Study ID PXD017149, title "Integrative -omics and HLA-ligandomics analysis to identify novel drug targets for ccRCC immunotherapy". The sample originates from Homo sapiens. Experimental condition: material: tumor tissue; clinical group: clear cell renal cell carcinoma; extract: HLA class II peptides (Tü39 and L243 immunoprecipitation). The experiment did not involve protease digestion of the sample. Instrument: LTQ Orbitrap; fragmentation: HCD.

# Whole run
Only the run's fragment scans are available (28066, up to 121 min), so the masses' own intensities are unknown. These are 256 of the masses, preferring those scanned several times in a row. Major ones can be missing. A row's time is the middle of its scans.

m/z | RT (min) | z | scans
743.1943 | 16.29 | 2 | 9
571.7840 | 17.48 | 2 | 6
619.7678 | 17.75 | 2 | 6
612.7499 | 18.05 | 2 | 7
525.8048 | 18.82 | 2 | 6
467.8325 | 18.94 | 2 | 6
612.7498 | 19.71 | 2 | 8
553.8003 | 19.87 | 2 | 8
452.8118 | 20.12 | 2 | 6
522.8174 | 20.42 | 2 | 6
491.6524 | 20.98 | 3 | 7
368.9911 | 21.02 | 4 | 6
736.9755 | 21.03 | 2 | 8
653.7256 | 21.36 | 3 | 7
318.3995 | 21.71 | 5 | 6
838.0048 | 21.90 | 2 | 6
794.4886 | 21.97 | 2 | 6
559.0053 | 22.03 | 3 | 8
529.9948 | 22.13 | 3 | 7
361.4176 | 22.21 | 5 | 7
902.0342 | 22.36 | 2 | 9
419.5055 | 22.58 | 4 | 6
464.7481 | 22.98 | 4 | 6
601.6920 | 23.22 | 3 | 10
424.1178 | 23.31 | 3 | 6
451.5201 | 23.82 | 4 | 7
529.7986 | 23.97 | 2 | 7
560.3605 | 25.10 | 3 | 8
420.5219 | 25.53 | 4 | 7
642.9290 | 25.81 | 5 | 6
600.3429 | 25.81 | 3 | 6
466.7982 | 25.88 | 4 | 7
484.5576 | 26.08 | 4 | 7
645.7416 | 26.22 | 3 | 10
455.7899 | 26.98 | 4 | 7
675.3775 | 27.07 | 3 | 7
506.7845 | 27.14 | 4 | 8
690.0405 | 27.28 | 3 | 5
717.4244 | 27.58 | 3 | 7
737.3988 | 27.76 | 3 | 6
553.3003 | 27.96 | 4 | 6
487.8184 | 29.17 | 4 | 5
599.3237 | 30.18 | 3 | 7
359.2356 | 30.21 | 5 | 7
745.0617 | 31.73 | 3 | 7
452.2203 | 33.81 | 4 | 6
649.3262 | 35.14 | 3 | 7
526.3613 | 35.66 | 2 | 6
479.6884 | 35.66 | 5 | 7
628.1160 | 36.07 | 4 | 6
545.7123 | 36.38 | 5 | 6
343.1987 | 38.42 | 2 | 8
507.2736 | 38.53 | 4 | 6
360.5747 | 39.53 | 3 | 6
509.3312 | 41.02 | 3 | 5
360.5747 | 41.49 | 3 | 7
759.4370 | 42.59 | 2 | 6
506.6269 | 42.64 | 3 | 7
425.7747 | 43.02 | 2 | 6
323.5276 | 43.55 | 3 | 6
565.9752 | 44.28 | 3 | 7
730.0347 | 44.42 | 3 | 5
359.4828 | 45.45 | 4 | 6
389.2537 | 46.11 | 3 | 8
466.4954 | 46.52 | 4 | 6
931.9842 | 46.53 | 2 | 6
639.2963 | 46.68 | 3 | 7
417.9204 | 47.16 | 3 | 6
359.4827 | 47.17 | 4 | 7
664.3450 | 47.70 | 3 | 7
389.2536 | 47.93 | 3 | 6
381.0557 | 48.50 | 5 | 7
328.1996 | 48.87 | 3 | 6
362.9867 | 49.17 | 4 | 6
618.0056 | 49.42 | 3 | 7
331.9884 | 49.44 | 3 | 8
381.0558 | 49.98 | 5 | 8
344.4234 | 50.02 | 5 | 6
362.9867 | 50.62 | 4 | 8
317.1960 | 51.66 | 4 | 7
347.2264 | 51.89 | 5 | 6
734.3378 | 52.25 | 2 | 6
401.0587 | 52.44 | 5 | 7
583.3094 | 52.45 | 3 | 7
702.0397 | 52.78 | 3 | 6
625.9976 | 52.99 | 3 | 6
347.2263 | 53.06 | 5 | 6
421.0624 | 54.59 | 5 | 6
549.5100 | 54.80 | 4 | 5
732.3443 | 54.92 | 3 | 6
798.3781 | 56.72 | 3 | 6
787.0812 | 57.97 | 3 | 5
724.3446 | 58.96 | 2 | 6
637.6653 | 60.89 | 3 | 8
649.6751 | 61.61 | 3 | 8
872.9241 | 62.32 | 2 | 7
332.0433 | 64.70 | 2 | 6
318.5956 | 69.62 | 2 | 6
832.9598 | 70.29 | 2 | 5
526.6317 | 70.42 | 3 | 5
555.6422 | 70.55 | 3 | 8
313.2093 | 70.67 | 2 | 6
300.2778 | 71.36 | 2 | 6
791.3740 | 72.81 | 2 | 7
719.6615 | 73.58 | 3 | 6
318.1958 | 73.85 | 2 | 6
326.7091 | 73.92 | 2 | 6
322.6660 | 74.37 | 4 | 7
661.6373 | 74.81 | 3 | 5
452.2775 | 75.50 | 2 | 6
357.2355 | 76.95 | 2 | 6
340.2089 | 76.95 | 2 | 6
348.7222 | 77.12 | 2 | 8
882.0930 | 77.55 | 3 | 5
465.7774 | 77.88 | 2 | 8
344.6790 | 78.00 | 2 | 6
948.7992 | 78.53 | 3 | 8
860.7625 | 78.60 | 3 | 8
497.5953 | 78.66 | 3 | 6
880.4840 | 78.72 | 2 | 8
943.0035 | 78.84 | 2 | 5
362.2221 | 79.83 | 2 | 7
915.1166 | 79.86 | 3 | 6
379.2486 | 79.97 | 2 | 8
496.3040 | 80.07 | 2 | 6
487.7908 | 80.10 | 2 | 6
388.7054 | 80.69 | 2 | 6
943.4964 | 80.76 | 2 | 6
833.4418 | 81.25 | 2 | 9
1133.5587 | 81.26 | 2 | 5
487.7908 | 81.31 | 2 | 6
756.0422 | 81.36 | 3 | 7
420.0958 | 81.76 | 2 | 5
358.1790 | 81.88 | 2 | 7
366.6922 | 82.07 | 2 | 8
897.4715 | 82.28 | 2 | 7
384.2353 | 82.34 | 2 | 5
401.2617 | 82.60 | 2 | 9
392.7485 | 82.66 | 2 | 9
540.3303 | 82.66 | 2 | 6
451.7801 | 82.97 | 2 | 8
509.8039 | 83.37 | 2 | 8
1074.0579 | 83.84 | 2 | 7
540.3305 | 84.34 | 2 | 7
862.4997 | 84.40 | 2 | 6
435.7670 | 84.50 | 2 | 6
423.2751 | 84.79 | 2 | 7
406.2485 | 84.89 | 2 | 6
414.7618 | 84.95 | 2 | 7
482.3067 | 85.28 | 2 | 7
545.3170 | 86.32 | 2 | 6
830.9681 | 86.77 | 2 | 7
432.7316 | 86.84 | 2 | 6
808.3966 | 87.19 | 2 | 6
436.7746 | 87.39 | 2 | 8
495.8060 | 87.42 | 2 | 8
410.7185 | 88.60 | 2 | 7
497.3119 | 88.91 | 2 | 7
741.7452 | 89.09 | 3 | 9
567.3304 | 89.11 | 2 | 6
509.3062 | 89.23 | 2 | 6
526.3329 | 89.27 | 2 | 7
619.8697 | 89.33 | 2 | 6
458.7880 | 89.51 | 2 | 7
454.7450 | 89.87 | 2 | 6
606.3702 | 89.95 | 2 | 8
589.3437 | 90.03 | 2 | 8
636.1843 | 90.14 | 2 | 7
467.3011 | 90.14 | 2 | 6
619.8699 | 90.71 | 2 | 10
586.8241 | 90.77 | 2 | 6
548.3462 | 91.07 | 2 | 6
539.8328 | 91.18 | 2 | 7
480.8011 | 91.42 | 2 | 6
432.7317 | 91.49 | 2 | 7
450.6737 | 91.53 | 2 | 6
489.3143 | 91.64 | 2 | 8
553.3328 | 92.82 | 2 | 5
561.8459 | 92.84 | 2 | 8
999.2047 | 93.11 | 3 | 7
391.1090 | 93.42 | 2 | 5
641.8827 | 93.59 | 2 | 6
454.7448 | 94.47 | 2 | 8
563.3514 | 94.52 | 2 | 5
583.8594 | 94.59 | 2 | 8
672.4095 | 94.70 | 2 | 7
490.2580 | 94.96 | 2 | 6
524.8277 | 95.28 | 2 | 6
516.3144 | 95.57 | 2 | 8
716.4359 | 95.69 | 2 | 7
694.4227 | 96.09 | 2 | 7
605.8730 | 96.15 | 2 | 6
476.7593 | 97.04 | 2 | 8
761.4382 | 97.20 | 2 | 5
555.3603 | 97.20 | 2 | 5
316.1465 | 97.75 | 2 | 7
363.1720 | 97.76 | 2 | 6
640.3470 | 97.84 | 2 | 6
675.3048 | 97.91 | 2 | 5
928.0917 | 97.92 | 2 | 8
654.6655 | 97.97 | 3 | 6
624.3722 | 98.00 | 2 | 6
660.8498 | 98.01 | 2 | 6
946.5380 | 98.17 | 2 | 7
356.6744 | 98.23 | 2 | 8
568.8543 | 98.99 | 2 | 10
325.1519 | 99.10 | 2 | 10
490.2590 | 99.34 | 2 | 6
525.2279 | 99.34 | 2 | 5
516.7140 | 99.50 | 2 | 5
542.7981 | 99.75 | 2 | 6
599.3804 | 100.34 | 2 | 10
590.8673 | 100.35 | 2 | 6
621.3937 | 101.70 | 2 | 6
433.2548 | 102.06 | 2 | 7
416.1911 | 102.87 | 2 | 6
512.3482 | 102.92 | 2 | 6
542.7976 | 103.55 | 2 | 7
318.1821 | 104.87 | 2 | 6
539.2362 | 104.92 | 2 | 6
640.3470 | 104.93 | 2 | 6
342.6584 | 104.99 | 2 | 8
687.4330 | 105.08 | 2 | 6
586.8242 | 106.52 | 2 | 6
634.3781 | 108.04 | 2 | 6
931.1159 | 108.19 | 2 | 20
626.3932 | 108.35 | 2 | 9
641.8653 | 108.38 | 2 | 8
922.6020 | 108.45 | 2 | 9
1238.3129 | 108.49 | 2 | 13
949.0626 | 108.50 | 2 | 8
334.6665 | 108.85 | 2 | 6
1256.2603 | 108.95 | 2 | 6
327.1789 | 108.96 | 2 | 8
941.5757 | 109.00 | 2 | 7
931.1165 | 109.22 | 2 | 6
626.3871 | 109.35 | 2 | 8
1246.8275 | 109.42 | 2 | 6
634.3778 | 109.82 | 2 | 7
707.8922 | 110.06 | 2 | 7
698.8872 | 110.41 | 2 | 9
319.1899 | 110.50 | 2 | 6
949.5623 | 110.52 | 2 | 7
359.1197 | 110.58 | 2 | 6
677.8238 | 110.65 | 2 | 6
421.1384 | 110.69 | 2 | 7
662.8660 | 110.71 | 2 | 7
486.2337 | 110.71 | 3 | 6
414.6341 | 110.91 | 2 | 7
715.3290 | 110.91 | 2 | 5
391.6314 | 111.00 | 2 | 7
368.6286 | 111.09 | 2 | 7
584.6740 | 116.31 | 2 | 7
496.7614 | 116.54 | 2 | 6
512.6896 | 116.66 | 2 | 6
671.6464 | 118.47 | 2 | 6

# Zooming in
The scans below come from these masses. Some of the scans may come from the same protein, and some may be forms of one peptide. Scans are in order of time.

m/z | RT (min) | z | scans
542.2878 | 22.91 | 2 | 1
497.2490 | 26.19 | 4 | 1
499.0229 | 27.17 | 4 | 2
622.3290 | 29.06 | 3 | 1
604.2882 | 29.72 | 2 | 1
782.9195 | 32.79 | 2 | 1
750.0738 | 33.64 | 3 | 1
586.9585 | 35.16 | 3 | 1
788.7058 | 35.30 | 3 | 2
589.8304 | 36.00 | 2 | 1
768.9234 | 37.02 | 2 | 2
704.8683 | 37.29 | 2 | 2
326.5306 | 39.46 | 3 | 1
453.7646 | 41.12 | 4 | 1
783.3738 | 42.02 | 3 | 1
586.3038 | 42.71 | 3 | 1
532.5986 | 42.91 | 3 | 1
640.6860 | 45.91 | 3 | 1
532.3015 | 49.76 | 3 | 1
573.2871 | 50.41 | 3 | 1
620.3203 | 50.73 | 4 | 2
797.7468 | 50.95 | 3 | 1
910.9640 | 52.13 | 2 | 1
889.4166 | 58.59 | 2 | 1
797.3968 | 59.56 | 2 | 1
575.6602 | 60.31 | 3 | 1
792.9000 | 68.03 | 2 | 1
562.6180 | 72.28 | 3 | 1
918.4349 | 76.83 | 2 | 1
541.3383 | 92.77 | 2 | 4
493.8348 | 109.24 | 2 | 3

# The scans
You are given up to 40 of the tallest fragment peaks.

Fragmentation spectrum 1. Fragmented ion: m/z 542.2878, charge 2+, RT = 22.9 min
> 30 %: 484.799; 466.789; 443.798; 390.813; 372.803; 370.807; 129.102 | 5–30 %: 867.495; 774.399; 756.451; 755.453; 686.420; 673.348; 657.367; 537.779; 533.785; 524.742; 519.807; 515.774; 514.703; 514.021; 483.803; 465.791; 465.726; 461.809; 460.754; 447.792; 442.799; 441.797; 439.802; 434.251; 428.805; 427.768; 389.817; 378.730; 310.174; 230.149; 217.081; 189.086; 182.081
Ranked matches:
1) SEGTKAVTKY (75%)
2) another sequence or form (25%)
Protein: Histone H2B type 1-C/E/F/G/I (H2BC4, P62807) (or a close relative), if the peptide is right
Annotated peaks:
mz,ion
182.08,y1
189.09,a2
217.08,b2
310.17,y2
434.25,y8^2
673.35,b7
774.40,b8
867.50,y8

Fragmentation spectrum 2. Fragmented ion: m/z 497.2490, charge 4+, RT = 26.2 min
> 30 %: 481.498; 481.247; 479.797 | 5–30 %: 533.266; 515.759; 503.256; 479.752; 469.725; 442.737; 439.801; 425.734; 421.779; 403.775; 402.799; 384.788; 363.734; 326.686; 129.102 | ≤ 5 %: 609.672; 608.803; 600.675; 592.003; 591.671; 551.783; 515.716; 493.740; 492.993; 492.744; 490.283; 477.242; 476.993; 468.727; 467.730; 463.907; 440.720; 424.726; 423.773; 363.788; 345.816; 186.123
Ranked matches:
1) YRRM[Oxidation]FGGPGTASRPSSSR (60%)
2) another sequence or form (40%)
Protein: Vimentin (VIM, P08670), if the peptide is right
Annotated peaks:
mz,ion
481.25,precursor-CH4SO^4
481.50,precursor-CH4SO^4 iso1
492.74,precursor-H2O^4
492.99,precursor-NH3^4
503.26,y10^2
533.27,y5
551.78,y11^2
608.80,y13^2

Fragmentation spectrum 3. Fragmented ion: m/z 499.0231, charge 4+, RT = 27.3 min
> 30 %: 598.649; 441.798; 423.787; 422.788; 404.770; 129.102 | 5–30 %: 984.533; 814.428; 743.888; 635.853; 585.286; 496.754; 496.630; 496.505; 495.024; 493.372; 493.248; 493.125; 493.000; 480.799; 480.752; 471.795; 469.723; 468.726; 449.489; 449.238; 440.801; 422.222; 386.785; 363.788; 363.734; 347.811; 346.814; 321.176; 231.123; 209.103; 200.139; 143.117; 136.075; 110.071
Ranked matches:
1) AKHAVSEGTKAVTKYTSSK (90%)
Protein: Histone H2B type 1-C/E/F/G/I (H2BC4, P62807) (or a close relative)
Annotated peaks:
mz,ion
110.07,immonium H
129.10,y1-H2O
136.08,immonium Y
200.14,b2
321.18,y3
422.22,y4
449.24,y17^4
449.49,y17^4 iso1
585.29,y5
598.65,y17^3
635.85,y12^2
743.89,y14^2
814.43,y7
984.53,y9

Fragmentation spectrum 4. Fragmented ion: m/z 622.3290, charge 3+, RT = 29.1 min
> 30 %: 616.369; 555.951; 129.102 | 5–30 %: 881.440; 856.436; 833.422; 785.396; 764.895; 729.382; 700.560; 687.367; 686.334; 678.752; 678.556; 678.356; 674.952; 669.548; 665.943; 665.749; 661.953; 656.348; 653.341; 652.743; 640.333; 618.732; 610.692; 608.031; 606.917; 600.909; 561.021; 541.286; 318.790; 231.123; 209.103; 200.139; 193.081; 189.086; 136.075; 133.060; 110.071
Compared with scan 3, the neutral mass is about 128.10 Da lighter. The peaks in common include scan 3's b2. Shifted by that mass, divided by the ion's charge: scan 3's y3 to 193.08 (y2 here), y7 to 686.33 (y6 here), y9 to 856.44 (y8 here), y17^3 to 555.95 (y16^3 here).
Ranked matches:
1) AKHAVSEGTKAVTKYTSS (90%)
Protein: Histone H2B type 1-C/E/F/G/I (H2BC4, P62807) (or a close relative)
Annotated peaks:
mz,ion
110.07,immonium H
136.08,immonium Y
193.08,y2
200.14,b2
555.95,y16^3
686.33,y6
729.38,y14^2
764.90,y15^2
785.40,y7
833.42,y16^2
856.44,y8
881.44,b9

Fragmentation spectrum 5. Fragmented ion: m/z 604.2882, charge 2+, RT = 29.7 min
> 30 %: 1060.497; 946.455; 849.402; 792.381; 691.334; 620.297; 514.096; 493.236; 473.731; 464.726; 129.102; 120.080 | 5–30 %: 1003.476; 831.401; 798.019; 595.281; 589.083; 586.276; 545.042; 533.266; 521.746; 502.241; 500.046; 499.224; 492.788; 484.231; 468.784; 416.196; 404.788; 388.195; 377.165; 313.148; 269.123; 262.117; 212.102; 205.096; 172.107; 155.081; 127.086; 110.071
Ranked matches:
1) FGGPGTASRPSSS (99%)
Protein: Vimentin (VIM, P08670)
Annotated peaks:
mz,ion
120.08,immonium F
127.09,internal GP-CO
155.08,internal GP
205.10,b2
212.10,internal GGP
262.12,b3
269.12,internal GGPG
313.15,internal GPGT
377.17,y4
464.73,y10-H2O^2
473.73,y10^2
493.24,y11-H2O^2
499.22,b6-H2O
502.24,y11^2
521.75,y12-H2O^2
533.27,y5
595.28,precursor-H2O^2
620.30,y6
691.33,y7
792.38,y8
831.40,b9
849.40,y9
946.46,y10
1003.48,y11
1060.50,y12

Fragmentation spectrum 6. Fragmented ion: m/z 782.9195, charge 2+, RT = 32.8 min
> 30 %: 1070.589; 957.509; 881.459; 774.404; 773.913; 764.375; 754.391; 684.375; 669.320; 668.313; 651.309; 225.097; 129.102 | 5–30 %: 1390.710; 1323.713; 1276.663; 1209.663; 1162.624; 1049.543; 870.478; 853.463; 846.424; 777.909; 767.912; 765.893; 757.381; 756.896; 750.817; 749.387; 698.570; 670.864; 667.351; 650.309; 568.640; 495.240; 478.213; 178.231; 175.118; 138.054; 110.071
Ranked matches:
1) SHNRISSVPAINNR (99%)
Protein: Prolargin (PRELP, P51888)
Annotated peaks:
mz,ion
110.07,immonium H
175.12,y1
225.10,b2
478.21,b4-NH3
495.24,b4
667.35,y6-NH3
670.86,y12^2
684.38,y6
764.38,b7-H2O
773.91,precursor-H2O^2
774.40,precursor-NH3^2
853.46,a8
870.48,y8
881.46,b8
957.51,y9
1049.54,b10
1070.59,y10
1162.62,b11
1209.66,y11-NH3
1276.66,b12
1323.71,y12-NH3
1390.71,b13

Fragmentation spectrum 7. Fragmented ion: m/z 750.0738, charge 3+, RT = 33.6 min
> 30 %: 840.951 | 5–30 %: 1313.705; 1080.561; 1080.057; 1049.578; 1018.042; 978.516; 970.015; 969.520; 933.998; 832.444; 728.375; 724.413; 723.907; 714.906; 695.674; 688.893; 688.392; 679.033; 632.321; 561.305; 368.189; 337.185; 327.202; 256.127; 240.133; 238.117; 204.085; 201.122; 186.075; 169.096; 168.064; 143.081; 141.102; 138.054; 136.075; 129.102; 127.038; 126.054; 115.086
Ranked matches:
1) AAAPASVPAQAPKRTQAPTKASE (90%)
Protein: Large ribosomal subunit protein eL29 (RPL29, P47914)
Annotated peaks:
mz,ion
115.09,a2
141.10,internal AP-CO
143.08,b2
169.10,internal AP
238.12,internal PAS-H2O
240.13,internal AAP
256.13,internal PAS
327.20,internal PTK
368.19,internal PAQA
632.32,y6
679.03,y20^3
832.44,y16-NH3^2
840.95,y16^2
934.00,y18^2
969.52,y19^2
970.02,y19^2 iso1
1018.04,y20^2
1080.56,y22-NH3^2
1313.71,y12

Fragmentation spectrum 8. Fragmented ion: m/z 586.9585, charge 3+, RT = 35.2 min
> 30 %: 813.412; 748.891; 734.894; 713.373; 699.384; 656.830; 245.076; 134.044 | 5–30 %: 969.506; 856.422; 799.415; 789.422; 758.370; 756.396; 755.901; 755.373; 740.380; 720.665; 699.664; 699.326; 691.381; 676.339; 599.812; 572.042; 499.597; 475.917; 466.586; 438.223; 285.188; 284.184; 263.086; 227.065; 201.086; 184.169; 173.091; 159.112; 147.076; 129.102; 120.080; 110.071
Ranked matches:
1) DKARVEVERDNLAED (99%)
Protein: Vimentin (VIM, P08670)
Annotated peaks:
mz,ion
134.04,y1
173.09,internal AE-CO
201.09,internal AE
245.08,y2-H2O
263.09,y2
599.81,b10^2
656.83,b11^2
713.37,b12^2
740.38,b13-NH3^2
748.89,b13^2
758.37,y13^2
813.41,b14^2
Looks chimeric with: SANKQFLLTNNGHSVK/3 at m/z 586.65, with b6 676.34, y7 755.37, b7 789.42, y8 856.42, y9 969.51

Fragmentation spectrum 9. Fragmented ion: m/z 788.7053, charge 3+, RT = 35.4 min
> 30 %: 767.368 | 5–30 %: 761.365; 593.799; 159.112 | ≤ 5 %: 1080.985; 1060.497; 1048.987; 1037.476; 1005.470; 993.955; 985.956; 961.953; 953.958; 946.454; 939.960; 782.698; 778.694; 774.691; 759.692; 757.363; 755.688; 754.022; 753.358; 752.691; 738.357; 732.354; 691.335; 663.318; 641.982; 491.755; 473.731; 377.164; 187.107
Compared with scan 5, this peptide measures about 1156.53 Da heavier. The peaks in common include that scan's y4, y7, y10, y10^2 and y12.
Ranked matches:
1) SVSSSSYRRM[Oxidation]FGGPGTASRPSSS (60%)
2) another sequence or form (40%)
Protein: Vimentin (VIM, P08670), if the peptide is right
Annotated peaks:
mz,ion
159.11,a2
187.11,b2
377.16,y4
473.73,y10^2
691.34,y7
759.69,y22^3
767.37,precursor-CH4SO^3
782.70,precursor-H2O^3
946.45,y10
985.96,b19-NH3^2
993.96,y19-NH3^2
1037.48,y20-NH3^2
1060.50,y12
1080.99,y21-NH3^2

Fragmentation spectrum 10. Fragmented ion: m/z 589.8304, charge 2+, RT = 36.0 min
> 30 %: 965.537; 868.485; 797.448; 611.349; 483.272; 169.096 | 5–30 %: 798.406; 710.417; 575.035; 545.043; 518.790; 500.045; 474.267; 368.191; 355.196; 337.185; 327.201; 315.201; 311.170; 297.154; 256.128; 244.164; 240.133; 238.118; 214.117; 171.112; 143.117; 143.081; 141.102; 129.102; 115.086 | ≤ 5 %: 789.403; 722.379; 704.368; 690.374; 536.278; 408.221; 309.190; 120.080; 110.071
Ranked matches:
1) AAAPASVPAQAPK (99%)
Protein: Large ribosomal subunit protein eL29 (RPL29, P47914)
Annotated peaks:
mz,ion
115.09,a2
129.10,y1-H2O
141.10,internal AP-CO
143.08,b2
169.10,internal AP
214.12,b3
238.12,internal PAS-H2O
240.13,internal AAP
244.16,y2
256.13,internal PAS
297.15,internal PAQ
311.17,b4
315.20,y3
355.20,internal PASV
368.19,internal PAQA
474.27,y10-H2O^2
483.27,y10^2
518.79,y11^2
611.35,y6
710.42,y7
797.45,y8
868.49,y9
965.54,y10

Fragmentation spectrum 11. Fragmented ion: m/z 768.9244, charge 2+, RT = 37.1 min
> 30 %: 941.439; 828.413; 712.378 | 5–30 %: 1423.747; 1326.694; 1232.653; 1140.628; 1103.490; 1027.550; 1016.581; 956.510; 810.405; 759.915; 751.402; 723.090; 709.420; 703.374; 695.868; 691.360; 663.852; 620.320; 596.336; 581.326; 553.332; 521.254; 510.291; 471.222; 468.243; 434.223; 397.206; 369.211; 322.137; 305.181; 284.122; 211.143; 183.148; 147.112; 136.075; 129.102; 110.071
Ranked matches:
1) LPGELAKHAVSEGTK (99%)
Protein: Histone H2B type 1-C/E/F/G/I (H2BC4, P62807) (or a close relative)
Annotated peaks:
mz,ion
110.07,immonium H
129.10,y1-H2O
147.11,y1
183.15,a2
211.14,b2
284.12,internal PGE
305.18,y3
369.21,a4
397.21,b4
434.22,y4
468.24,internal PGELA
510.29,b5
521.25,y5
553.33,a6
581.33,b6
596.34,internal PGELAK
620.32,y6
663.85,y13^2
691.36,y7
695.87,b14^2
703.37,y14-H2O^2
709.42,b7
712.38,y14^2
759.92,precursor-H2O^2
810.41,y8-H2O
828.41,y8
956.51,y9
1016.58,b10
1027.55,y10
1140.63,y11
1232.65,b12
1326.69,y13
1423.75,y14

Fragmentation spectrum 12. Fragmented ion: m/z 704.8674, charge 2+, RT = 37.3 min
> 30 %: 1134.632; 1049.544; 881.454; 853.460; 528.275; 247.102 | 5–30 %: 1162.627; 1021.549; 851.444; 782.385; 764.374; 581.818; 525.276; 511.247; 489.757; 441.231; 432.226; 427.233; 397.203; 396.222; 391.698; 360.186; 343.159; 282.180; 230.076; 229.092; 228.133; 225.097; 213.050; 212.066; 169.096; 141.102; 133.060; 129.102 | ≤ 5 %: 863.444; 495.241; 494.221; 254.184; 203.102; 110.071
Relative to scan 6, the neutral mass is about 156.10 Da lighter. The peaks in common include scan 6's b2, b4, b8, b10 and b11. Shifted by that mass: scan 6's y6 to 528.28 (y5 here).
Ranked matches:
1) SHNRISSVPAINN (99%)
Protein: Prolargin (PRELP, P51888)
Annotated peaks:
mz,ion
110.07,immonium H
133.06,y1
141.10,internal PA-CO
169.10,internal PA
225.10,b2
228.13,internal IN
229.09,y2-H2O
230.08,y2-NH3
247.10,y2
282.18,internal PAI
343.16,y3-NH3
360.19,y3
391.70,b7^2
396.22,internal PAIN
432.23,b8-H2O^2
441.23,b8^2
489.76,b9^2
495.24,b4
511.25,y5-NH3
525.28,b10^2
528.28,y5
581.82,b11^2
764.37,b7-H2O
782.39,b7
853.46,a8
863.44,b8-H2O
881.45,b8
1021.55,a10
1049.54,b10
1134.63,a11
1162.63,b11

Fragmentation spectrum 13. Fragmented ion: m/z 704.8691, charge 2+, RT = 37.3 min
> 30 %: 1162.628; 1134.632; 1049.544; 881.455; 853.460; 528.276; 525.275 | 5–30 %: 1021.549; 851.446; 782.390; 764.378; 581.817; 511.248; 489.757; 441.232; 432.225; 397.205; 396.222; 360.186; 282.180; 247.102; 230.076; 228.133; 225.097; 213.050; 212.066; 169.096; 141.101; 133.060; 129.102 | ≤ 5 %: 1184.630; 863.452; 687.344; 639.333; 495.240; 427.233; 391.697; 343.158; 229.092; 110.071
The same precursor as scan 12 and at about the same time. Shared peaks include that scan's b10, b10^2, b11, b11^2, y1, y2, y3 and y5.
Ranked matches:
1) SHNRISSVPAINN (99%)
Protein: Prolargin (PRELP, P51888)
Annotated peaks:
mz,ion
110.07,immonium H
133.06,y1
141.10,internal PA-CO
169.10,internal PA
225.10,b2
228.13,internal IN
229.09,y2-H2O
230.08,y2-NH3
247.10,y2
282.18,internal PAI
343.16,y3-NH3
360.19,y3
391.70,b7^2
396.22,internal PAIN
432.23,b8-H2O^2
441.23,b8^2
489.76,b9^2
495.24,b4
511.25,y5-NH3
525.28,b10^2
528.28,y5
581.82,b11^2
764.38,b7-H2O
782.39,b7
853.46,a8
863.45,b8-H2O
881.46,b8
1021.55,a10
1049.54,b10
1134.63,a11
1162.63,b11
1184.63,y11

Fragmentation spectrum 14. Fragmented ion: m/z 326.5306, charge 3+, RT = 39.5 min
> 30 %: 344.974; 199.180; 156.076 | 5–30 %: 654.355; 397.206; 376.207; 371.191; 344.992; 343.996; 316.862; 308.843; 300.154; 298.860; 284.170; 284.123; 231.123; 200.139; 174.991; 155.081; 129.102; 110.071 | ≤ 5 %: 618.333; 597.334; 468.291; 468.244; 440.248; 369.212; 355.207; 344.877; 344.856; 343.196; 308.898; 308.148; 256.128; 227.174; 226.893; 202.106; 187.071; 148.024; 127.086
Ranked matches:
1) LLPGELAKH (99%)
Protein: Histone H2B type 1-C/E/F/G/I (H2BC4, P62807) (or a close relative)
Annotated peaks:
mz,ion
110.07,immonium H
156.08,y1
199.18,a2
227.17,b2
284.12,internal PGE
284.17,y2
300.15,internal GEL
355.21,y3
371.19,internal GELA
376.21,y7^2
397.21,internal LPGE
468.24,internal PGELA
468.29,y4
597.33,y5
654.36,y6

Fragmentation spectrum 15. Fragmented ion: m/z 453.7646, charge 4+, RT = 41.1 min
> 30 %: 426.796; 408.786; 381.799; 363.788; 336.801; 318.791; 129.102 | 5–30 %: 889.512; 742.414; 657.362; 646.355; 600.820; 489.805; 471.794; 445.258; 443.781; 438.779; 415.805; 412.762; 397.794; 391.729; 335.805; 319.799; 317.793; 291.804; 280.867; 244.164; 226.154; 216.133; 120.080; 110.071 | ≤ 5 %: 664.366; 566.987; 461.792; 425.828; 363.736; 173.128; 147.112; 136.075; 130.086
Ranked matches:
1) ISKGILSSHPKYGSIPK (90%)
Protein: OCIA domain-containing protein 1 (OCIAD1, Q9NX40)
Annotated peaks:
mz,ion
110.07,immonium H
129.10,y1-H2O
130.09,y1-NH3
136.08,immonium Y
147.11,y1
173.13,a2
226.15,y2-H2O
244.16,y2
445.26,y8^2
566.99,y16^3
600.82,y11^2
646.36,y6-H2O
657.36,y12^2
664.37,y6
742.41,y14^2
889.51,y8

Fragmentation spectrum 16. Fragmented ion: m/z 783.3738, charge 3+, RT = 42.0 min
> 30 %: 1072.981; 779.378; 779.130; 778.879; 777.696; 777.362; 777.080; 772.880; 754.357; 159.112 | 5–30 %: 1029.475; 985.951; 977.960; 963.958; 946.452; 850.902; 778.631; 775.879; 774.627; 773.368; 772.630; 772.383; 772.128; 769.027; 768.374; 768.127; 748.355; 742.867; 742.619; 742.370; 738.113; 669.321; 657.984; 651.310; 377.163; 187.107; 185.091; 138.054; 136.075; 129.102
Ranked matches:
1) SVSSSSYRRMFGGPGTASRPSSS (60%)
2) another sequence or form (40%)
Protein: Vimentin (VIM, P08670), if the peptide is right
Annotated peaks:
mz,ion
136.08,immonium Y
159.11,a2
187.11,b2
377.16,y4
754.36,y22^3
777.36,precursor-H2O^3
777.70,precursor-NH3^3
778.88,b15^2
779.38,b15^2 iso1
946.45,y10
977.96,b19-NH3^2
985.95,y19-NH3^2
1029.48,y20-NH3^2
1072.98,y21-NH3^2

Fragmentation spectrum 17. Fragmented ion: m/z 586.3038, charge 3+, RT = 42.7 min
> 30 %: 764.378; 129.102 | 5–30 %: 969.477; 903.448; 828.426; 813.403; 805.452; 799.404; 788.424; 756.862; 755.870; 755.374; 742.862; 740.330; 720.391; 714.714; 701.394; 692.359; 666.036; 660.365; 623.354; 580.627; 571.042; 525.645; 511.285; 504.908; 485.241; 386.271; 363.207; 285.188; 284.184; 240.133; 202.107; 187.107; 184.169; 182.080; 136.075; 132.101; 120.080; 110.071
Ranked matches:
1) TKGRFYTDSNGREIL (99%)
Protein: Lysosomal alpha-mannosidase (MAN2B1, O00754)
Annotated peaks:
mz,ion
120.08,immonium F
132.10,y1
136.08,immonium Y
485.24,b8^2
580.63,precursor-NH3^3
701.39,y6
755.37,y13-H2O^2
755.87,y13-NH3^2
756.86,b13^2
764.38,y13^2
788.42,y7
813.40,b14^2
828.43,y14^2
903.45,y8
969.48,b8

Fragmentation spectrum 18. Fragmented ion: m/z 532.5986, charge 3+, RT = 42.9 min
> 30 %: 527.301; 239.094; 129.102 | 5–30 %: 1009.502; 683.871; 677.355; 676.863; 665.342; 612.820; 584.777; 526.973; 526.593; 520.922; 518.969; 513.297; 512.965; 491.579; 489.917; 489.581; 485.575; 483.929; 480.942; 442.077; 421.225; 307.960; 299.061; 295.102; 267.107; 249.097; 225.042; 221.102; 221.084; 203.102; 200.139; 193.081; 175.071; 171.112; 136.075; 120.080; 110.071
Ranked matches:
1) EHGIRFFETSAKSS (60%)
2) another sequence or form (40%)
Protein: Ras-related protein Rab-13 (RAB13, P51153), if the peptide is right
Annotated peaks:
mz,ion
110.07,immonium H
120.08,immonium F
175.07,y2-H2O
193.08,y2
249.10,b2-H2O
267.11,b2
489.58,y13^3
489.92,y13^3 iso1
526.59,precursor-H2O^3
665.34,y12^2

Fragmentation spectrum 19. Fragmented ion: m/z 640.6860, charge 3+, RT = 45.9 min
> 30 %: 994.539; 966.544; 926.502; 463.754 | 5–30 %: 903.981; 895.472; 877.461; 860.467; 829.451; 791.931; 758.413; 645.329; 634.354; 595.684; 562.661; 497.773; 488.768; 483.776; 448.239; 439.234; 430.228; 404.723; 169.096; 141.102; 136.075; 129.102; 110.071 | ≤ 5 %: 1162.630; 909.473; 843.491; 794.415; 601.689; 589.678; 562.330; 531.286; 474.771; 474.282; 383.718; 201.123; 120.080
Ranked matches:
1) LSHNRISSVPAINNRLE (99%)
Protein: Prolargin (PRELP, P51888)
Annotated peaks:
mz,ion
110.07,immonium H
141.10,internal PA-CO
169.10,internal PA
201.12,b2
404.72,b7^2
439.23,b8-H2O^2
448.24,b8^2
463.75,y8^2
488.77,b9-H2O^2
497.77,b9^2
531.29,y4
645.33,y5
758.41,y6
791.93,y14^2
829.45,y7
860.47,y15^2
877.46,b8-H2O
895.47,b8
903.98,y16^2
909.47,y8-NH3
926.50,y8
966.54,a9
994.54,b9
1162.63,b11

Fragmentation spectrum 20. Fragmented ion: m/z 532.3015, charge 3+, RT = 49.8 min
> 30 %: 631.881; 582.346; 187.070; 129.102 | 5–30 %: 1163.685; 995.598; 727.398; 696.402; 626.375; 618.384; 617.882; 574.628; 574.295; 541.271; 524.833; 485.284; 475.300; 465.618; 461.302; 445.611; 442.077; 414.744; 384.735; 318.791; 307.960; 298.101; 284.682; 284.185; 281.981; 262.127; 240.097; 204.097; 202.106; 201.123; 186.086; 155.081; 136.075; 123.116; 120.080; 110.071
Ranked matches:
1) GPLKIRGQVVDVEQG (90%)
Protein: ATP-binding cassette sub-family D member 1 (ABCD1, P33897)
Annotated peaks:
mz,ion
155.08,b2
186.09,y2-H2O
187.07,y2-NH3
204.10,y2
475.30,b9^2
524.83,b10^2
582.35,b11^2
631.88,b12^2
696.40,b13^2
1163.69,b11

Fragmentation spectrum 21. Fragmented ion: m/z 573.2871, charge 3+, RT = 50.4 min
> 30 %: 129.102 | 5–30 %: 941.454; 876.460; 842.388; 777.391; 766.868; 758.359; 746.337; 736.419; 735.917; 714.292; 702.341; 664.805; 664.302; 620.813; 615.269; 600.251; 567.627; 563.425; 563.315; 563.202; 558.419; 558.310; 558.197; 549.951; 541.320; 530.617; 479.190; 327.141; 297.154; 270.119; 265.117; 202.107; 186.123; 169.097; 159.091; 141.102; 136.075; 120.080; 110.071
Ranked matches:
1) GKEYWLVKNSWGHN (99%)
Protein: Cathepsin S (CTSS, P25774)
Annotated peaks:
mz,ion
110.07,immonium H
136.08,immonium Y
159.09,immonium W
169.10,b2-NH3
186.12,b2
270.12,y2
297.15,b3-H2O
327.14,y3
479.19,internal EYW
600.25,y5
620.81,y10^2
664.30,b5
702.34,y11^2
714.29,y6
758.36,y12-NH3^2
766.87,y12^2
777.39,b6
842.39,y7
876.46,b7
941.45,y8

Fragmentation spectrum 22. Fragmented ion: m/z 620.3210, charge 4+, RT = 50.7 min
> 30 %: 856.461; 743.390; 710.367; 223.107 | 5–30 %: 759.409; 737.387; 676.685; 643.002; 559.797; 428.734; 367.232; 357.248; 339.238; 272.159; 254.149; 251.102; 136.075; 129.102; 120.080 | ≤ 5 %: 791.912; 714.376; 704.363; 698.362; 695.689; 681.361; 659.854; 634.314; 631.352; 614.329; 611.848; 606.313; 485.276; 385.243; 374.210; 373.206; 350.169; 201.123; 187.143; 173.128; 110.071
Ranked matches:
1) SYVTTSTRTYSLGSALRPSTSRS (90%)
Protein: Vimentin (VIM, P08670)
Annotated peaks:
mz,ion
136.08,immonium Y
173.13,internal VT-CO
201.12,internal VT
223.11,a2
251.10,b2
254.15,internal SAL-H2O
272.16,internal SAL
350.17,b3
559.80,y11^2
634.31,y6
643.00,y18^3
659.85,y13^2
676.69,y19^3
710.37,y20^3
743.39,y21^3
791.91,y15^2

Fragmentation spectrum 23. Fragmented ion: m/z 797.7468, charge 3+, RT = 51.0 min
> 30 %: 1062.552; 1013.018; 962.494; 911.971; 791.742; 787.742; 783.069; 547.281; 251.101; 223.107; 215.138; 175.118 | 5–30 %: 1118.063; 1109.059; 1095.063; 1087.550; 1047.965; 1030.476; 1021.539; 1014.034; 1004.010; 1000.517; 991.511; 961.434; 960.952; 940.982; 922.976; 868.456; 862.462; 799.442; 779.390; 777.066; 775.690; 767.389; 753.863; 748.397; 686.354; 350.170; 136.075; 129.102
Relative to scan 22, this peptide measures about 87.04 Da lighter. Shared peaks include scan 22's b2 and b3. Shifted by that mass, divided by the ion's charge: that scan's y6 to 547.28 (y5 here), y15^2 to 748.40 (y14^2 here).
Ranked matches:
1) SYVTTSTRTYSLGSALRPSTSR (60%)
2) another sequence or form (40%)
Protein: Vimentin (VIM, P08670), if the peptide is right
Annotated peaks:
mz,ion
136.08,immonium Y
175.12,y1
223.11,a2
251.10,b2
350.17,b3
547.28,y5
686.35,y6-NH3
748.40,y14^2
791.74,precursor-H2O^3
799.44,y7-NH3
868.46,y16-NH3^2
911.97,y17-NH3^2
922.98,b17^2
962.49,b18-H2O^2
1013.02,y19-NH3^2
1021.54,y19^2
1062.55,y20-NH3^2
1109.06,b21^2

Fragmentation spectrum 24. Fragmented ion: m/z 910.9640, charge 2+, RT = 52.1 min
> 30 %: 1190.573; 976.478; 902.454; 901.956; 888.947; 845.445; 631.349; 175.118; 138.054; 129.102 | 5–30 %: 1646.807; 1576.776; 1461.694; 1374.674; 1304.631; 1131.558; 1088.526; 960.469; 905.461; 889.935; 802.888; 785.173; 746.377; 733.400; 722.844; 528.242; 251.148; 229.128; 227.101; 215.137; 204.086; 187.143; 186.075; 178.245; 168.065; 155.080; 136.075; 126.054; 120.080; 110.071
Ranked matches:
1) TLQSFRQDVDNASLAR (99%)
Protein: Vimentin (VIM, P08670)
Annotated peaks:
mz,ion
120.08,immonium F
175.12,y1
187.14,a2
215.14,b2
229.13,y2-NH3
631.35,y6
722.84,b13-H2O^2
733.40,b6
746.38,y7
845.45,y8
901.96,precursor-H2O^2
902.45,precursor-NH3^2
960.47,y9
976.48,b8
1088.53,y10
1190.57,b10
1304.63,b11
1374.67,y12-NH3
1461.69,y13-NH3
1646.81,b15

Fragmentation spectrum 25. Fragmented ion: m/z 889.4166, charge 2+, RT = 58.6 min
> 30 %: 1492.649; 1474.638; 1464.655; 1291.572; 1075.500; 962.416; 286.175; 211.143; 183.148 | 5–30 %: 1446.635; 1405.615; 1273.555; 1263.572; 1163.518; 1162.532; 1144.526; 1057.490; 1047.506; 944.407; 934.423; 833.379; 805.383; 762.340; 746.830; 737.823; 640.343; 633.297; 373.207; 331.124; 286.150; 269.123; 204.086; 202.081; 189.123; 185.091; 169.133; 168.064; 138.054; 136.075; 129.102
Ranked matches:
1) ERPSYEAELSENSPIG (99%)
Protein: Protocadherin-1 (PCDH1, Q08174)
Annotated peaks:
mz,ion
136.08,immonium Y
183.15,internal PI-CO
185.09,internal PS
189.12,y2
202.08,internal NS
211.14,internal PI
269.12,b2-NH3
286.15,b2
286.18,y3
331.12,internal SEN
373.21,y4
633.30,b5
737.82,b13-H2O^2
746.83,b13^2
762.34,b6
805.38,a7
833.38,b7
934.42,a8
944.41,b8-H2O
962.42,b8
1047.51,a9
1057.49,b9-H2O
1075.50,b9
1144.53,b10-H2O
1162.53,b10
1263.57,a11
1273.56,b11-H2O
1291.57,b11
1405.62,b12
1464.66,a13
1474.64,b13-H2O
1492.65,b13

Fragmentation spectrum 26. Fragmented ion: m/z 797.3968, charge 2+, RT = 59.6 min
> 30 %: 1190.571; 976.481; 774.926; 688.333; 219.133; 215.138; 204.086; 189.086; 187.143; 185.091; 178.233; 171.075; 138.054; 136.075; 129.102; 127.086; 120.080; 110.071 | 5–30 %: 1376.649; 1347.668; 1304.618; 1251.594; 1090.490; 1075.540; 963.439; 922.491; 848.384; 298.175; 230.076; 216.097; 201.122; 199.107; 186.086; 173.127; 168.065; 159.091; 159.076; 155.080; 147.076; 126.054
Against scan 24, the neutral mass is about 227.13 Da lighter. Recurring here: that scan's b2, b8, b10 and b11.
Ranked matches:
1) TLQSFRQDVDNASL (99%)
Protein: Vimentin (VIM, P08670)
Annotated peaks:
mz,ion
120.08,immonium F
187.14,a2
201.12,y2-H2O
215.14,b2
219.13,y2
688.33,b12^2
976.48,b8
1075.54,b9
1190.57,b10
1251.59,y11
1304.62,b11

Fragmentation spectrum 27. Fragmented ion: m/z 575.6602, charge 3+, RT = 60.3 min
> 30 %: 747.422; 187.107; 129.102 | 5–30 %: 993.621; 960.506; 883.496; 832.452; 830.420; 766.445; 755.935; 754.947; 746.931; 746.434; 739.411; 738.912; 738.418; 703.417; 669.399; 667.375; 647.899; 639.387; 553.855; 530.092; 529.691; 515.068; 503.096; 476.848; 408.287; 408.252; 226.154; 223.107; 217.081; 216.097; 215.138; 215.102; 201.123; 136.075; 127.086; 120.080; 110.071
Ranked matches:
1) DVGTLQRLPKVIGNQS (60%)
2) another sequence or form (40%)
Protein: Delta(3,5)-Delta(2,4)-dienoyl-CoA isomerase, mitochondrial (ECH1, Q13011), if the peptide is right
Annotated peaks:
mz,ion
187.11,a2
215.10,b2
216.10,y2-H2O
217.08,y2-NH3
746.43,b14^2
746.93,y14-H2O^2
747.42,y14-NH3^2
755.94,y14^2
883.50,b8

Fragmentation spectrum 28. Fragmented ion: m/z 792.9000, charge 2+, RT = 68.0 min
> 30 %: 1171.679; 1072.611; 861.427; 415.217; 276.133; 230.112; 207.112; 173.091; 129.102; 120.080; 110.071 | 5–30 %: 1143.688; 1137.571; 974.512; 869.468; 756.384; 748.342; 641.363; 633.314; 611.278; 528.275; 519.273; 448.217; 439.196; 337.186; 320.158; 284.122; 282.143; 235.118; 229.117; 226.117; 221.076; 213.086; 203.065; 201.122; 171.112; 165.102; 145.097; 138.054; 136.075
Ranked matches:
1) TAFQYIIDNKGIDS (99%)
Protein: Cathepsin S (CTSS, P25774)
Annotated peaks:
mz,ion
120.08,immonium F
136.08,immonium Y
145.10,a2
173.09,b2
203.07,y2-H2O
221.08,y2
320.16,b3
439.20,internal FQY
448.22,b4
519.27,y5
611.28,b5
633.31,y6
748.34,y7
861.43,y8
974.51,y9
1137.57,y10

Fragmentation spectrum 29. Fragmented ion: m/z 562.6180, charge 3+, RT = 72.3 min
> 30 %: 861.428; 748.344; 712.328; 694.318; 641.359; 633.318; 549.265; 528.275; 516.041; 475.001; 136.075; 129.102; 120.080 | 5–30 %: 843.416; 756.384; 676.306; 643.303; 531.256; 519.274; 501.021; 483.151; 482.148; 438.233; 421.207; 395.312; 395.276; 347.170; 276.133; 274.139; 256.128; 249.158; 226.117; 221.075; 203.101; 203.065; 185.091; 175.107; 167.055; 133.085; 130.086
Relative to scan 28, this peptide measures about 101.05 Da heavier. The peaks in common include that scan's y2, y5, y6, y7 and y8. Moved by the same mass: that scan's b2 to 274.14 (b3 here), b3 to 421.21 (b4 here), b4 to 549.27 (b5 here), b5 to 712.33 (b6 here).
Ranked matches:
1) TTAFQYIIDNKGIDS (99%)
Protein: Cathepsin S (CTSS, P25774)
Annotated peaks:
mz,ion
120.08,immonium F
136.08,immonium Y
175.11,a2
185.09,b2-H2O
203.07,y2-H2O
203.10,b2
221.08,y2
256.13,b3-H2O
274.14,b3
276.13,internal FQ
347.17,internal AFQ
421.21,b4
519.27,y5
531.26,b5-H2O
549.27,b5
633.32,y6
694.32,b6-H2O
712.33,b6
748.34,y7
843.42,y8-H2O
861.43,y8

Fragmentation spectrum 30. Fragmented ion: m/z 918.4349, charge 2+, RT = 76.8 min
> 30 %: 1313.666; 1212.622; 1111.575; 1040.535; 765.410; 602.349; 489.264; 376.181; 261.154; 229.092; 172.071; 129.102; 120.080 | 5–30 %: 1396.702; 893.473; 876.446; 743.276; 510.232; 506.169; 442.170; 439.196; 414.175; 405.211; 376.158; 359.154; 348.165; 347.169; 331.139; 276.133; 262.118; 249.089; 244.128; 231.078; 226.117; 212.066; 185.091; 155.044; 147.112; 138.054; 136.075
Ranked matches:
1) NGGFM[Oxidation]TTAFQYIIDNK (99%)
Protein: Cathepsin S (CTSS, P25774)
Annotated peaks:
mz,ion
120.08,immonium F
129.10,y1-H2O
136.08,immonium Y
147.11,y1
155.04,b2-NH3
172.07,b2
212.07,b3-NH3
229.09,b3
231.08,internal M[Oxidation]T-H2O
244.13,y2-NH3
249.09,internal M[Oxidation]T
261.15,y2
262.12,internal GGF
276.13,internal FQ
347.17,internal AFQ
348.17,a4
359.15,y3-NH3
376.16,b4
376.18,y3
405.21,internal QYI
439.20,internal FQY
489.26,y4
506.17,b5-NH3
510.23,internal AFQY
602.35,y5
765.41,y6
876.45,y7-NH3
893.47,y7
1040.54,y8
1111.58,y9
1212.62,y10
1313.67,y11
1396.70,y12-CH4SO

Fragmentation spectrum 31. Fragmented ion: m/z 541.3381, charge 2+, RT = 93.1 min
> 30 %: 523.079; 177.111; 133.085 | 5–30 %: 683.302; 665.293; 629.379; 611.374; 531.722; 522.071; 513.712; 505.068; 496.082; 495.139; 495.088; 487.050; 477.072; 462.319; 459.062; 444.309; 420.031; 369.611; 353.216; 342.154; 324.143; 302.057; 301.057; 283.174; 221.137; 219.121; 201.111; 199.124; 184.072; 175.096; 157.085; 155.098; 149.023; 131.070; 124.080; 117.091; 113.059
Ranked matches: not identified

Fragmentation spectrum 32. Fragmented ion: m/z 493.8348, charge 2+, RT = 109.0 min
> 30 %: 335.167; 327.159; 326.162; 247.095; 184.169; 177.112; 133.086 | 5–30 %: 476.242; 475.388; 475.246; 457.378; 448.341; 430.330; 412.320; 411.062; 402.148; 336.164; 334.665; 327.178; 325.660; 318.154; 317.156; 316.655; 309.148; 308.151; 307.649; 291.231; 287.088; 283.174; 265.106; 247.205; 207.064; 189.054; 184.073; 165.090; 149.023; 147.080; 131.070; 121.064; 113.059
Ranked matches: no confident match

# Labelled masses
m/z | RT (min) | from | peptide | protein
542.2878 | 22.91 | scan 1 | SEGTKAVTKY (uncertain) | H2BC4 (or a close relative), if the peptide is right
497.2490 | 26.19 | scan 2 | YRRM[Oxidation]FGGPGTASRPSSSR (uncertain) | VIM, if the peptide is right
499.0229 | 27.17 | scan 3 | AKHAVSEGTKAVTKYTSSK | H2BC4 (or a close relative)
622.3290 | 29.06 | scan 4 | AKHAVSEGTKAVTKYTSS | H2BC4 (or a close relative)
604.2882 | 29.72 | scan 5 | FGGPGTASRPSSS | VIM
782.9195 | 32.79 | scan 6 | SHNRISSVPAINNR | PRELP
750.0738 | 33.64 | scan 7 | AAAPASVPAQAPKRTQAPTKASE | RPL29
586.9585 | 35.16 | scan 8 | DKARVEVERDNLAED | VIM
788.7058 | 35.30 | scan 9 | SVSSSSYRRM[Oxidation]FGGPGTASRPSSS (uncertain) | VIM, if the peptide is right
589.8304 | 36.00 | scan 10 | AAAPASVPAQAPK | RPL29
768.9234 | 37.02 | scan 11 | LPGELAKHAVSEGTK | H2BC4 (or a close relative)
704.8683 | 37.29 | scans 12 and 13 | SHNRISSVPAINN | PRELP
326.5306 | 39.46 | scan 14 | LLPGELAKH | H2BC4 (or a close relative)
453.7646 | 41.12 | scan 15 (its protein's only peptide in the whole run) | ISKGILSSHPKYGSIPK | OCIAD1 (rests on one peptide)
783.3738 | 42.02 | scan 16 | SVSSSSYRRMFGGPGTASRPSSS (uncertain) | VIM, if the peptide is right
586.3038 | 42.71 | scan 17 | TKGRFYTDSNGREIL | MAN2B1
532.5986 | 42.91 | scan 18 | EHGIRFFETSAKSS (uncertain) | RAB13, if the peptide is right
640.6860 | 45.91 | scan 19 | LSHNRISSVPAINNRLE | PRELP
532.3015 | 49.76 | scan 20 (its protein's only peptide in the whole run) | GPLKIRGQVVDVEQG | ABCD1 (rests on one peptide)
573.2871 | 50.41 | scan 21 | GKEYWLVKNSWGHN | CTSS
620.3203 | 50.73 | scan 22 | SYVTTSTRTYSLGSALRPSTSRS | VIM
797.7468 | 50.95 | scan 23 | SYVTTSTRTYSLGSALRPSTSR (uncertain) | VIM, if the peptide is right
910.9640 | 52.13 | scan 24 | TLQSFRQDVDNASLAR | VIM
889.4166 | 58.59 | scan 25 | ERPSYEAELSENSPIG | PCDH1
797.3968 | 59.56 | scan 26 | TLQSFRQDVDNASL | VIM
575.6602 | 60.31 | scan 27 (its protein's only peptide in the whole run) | DVGTLQRLPKVIGNQS (uncertain) | ECH1, if the peptide is right (rests on one peptide)
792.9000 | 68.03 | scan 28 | TAFQYIIDNKGIDS | CTSS
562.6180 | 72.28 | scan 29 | TTAFQYIIDNKGIDS | CTSS
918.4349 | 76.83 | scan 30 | NGGFM[Oxidation]TTAFQYIIDNK | CTSS
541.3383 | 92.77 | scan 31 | not assigned | -
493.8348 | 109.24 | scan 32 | not assigned | -

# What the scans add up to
- Scans 3, 4, 11 and 14: 4 peptides of Histone H2B type 1-C/E/F/G/I (H2BC4, P62807). These scans cover residues 102-126 of its 126 residues. Each could also come from a close relative. Scan 1 may belong here too.
- Scans 5, 8, 22, 24 and 26: 5 peptides of Vimentin (VIM, P08670). These scans cover residues 15-27, 29-51, 167-181 and 202-217 of its 466 residues. Scans 2, 9, 16 and 23 may belong here too.
- Scans 6, 12, 13 and 19: 3 peptides of Prolargin (PRELP, P51888). These scans cover residues 298-314 of its 382 residues.
- Scans 7 and 10: 2 peptides of Large ribosomal subunit protein eL29 (RPL29, P47914). These scans cover residues 137-159 of its 159 residues.
- Scans 21, 28, 29 and 30: 4 peptides of Cathepsin S (CTSS, P25774). These scans cover residues 181-200 and 290-303 of its 331 residues.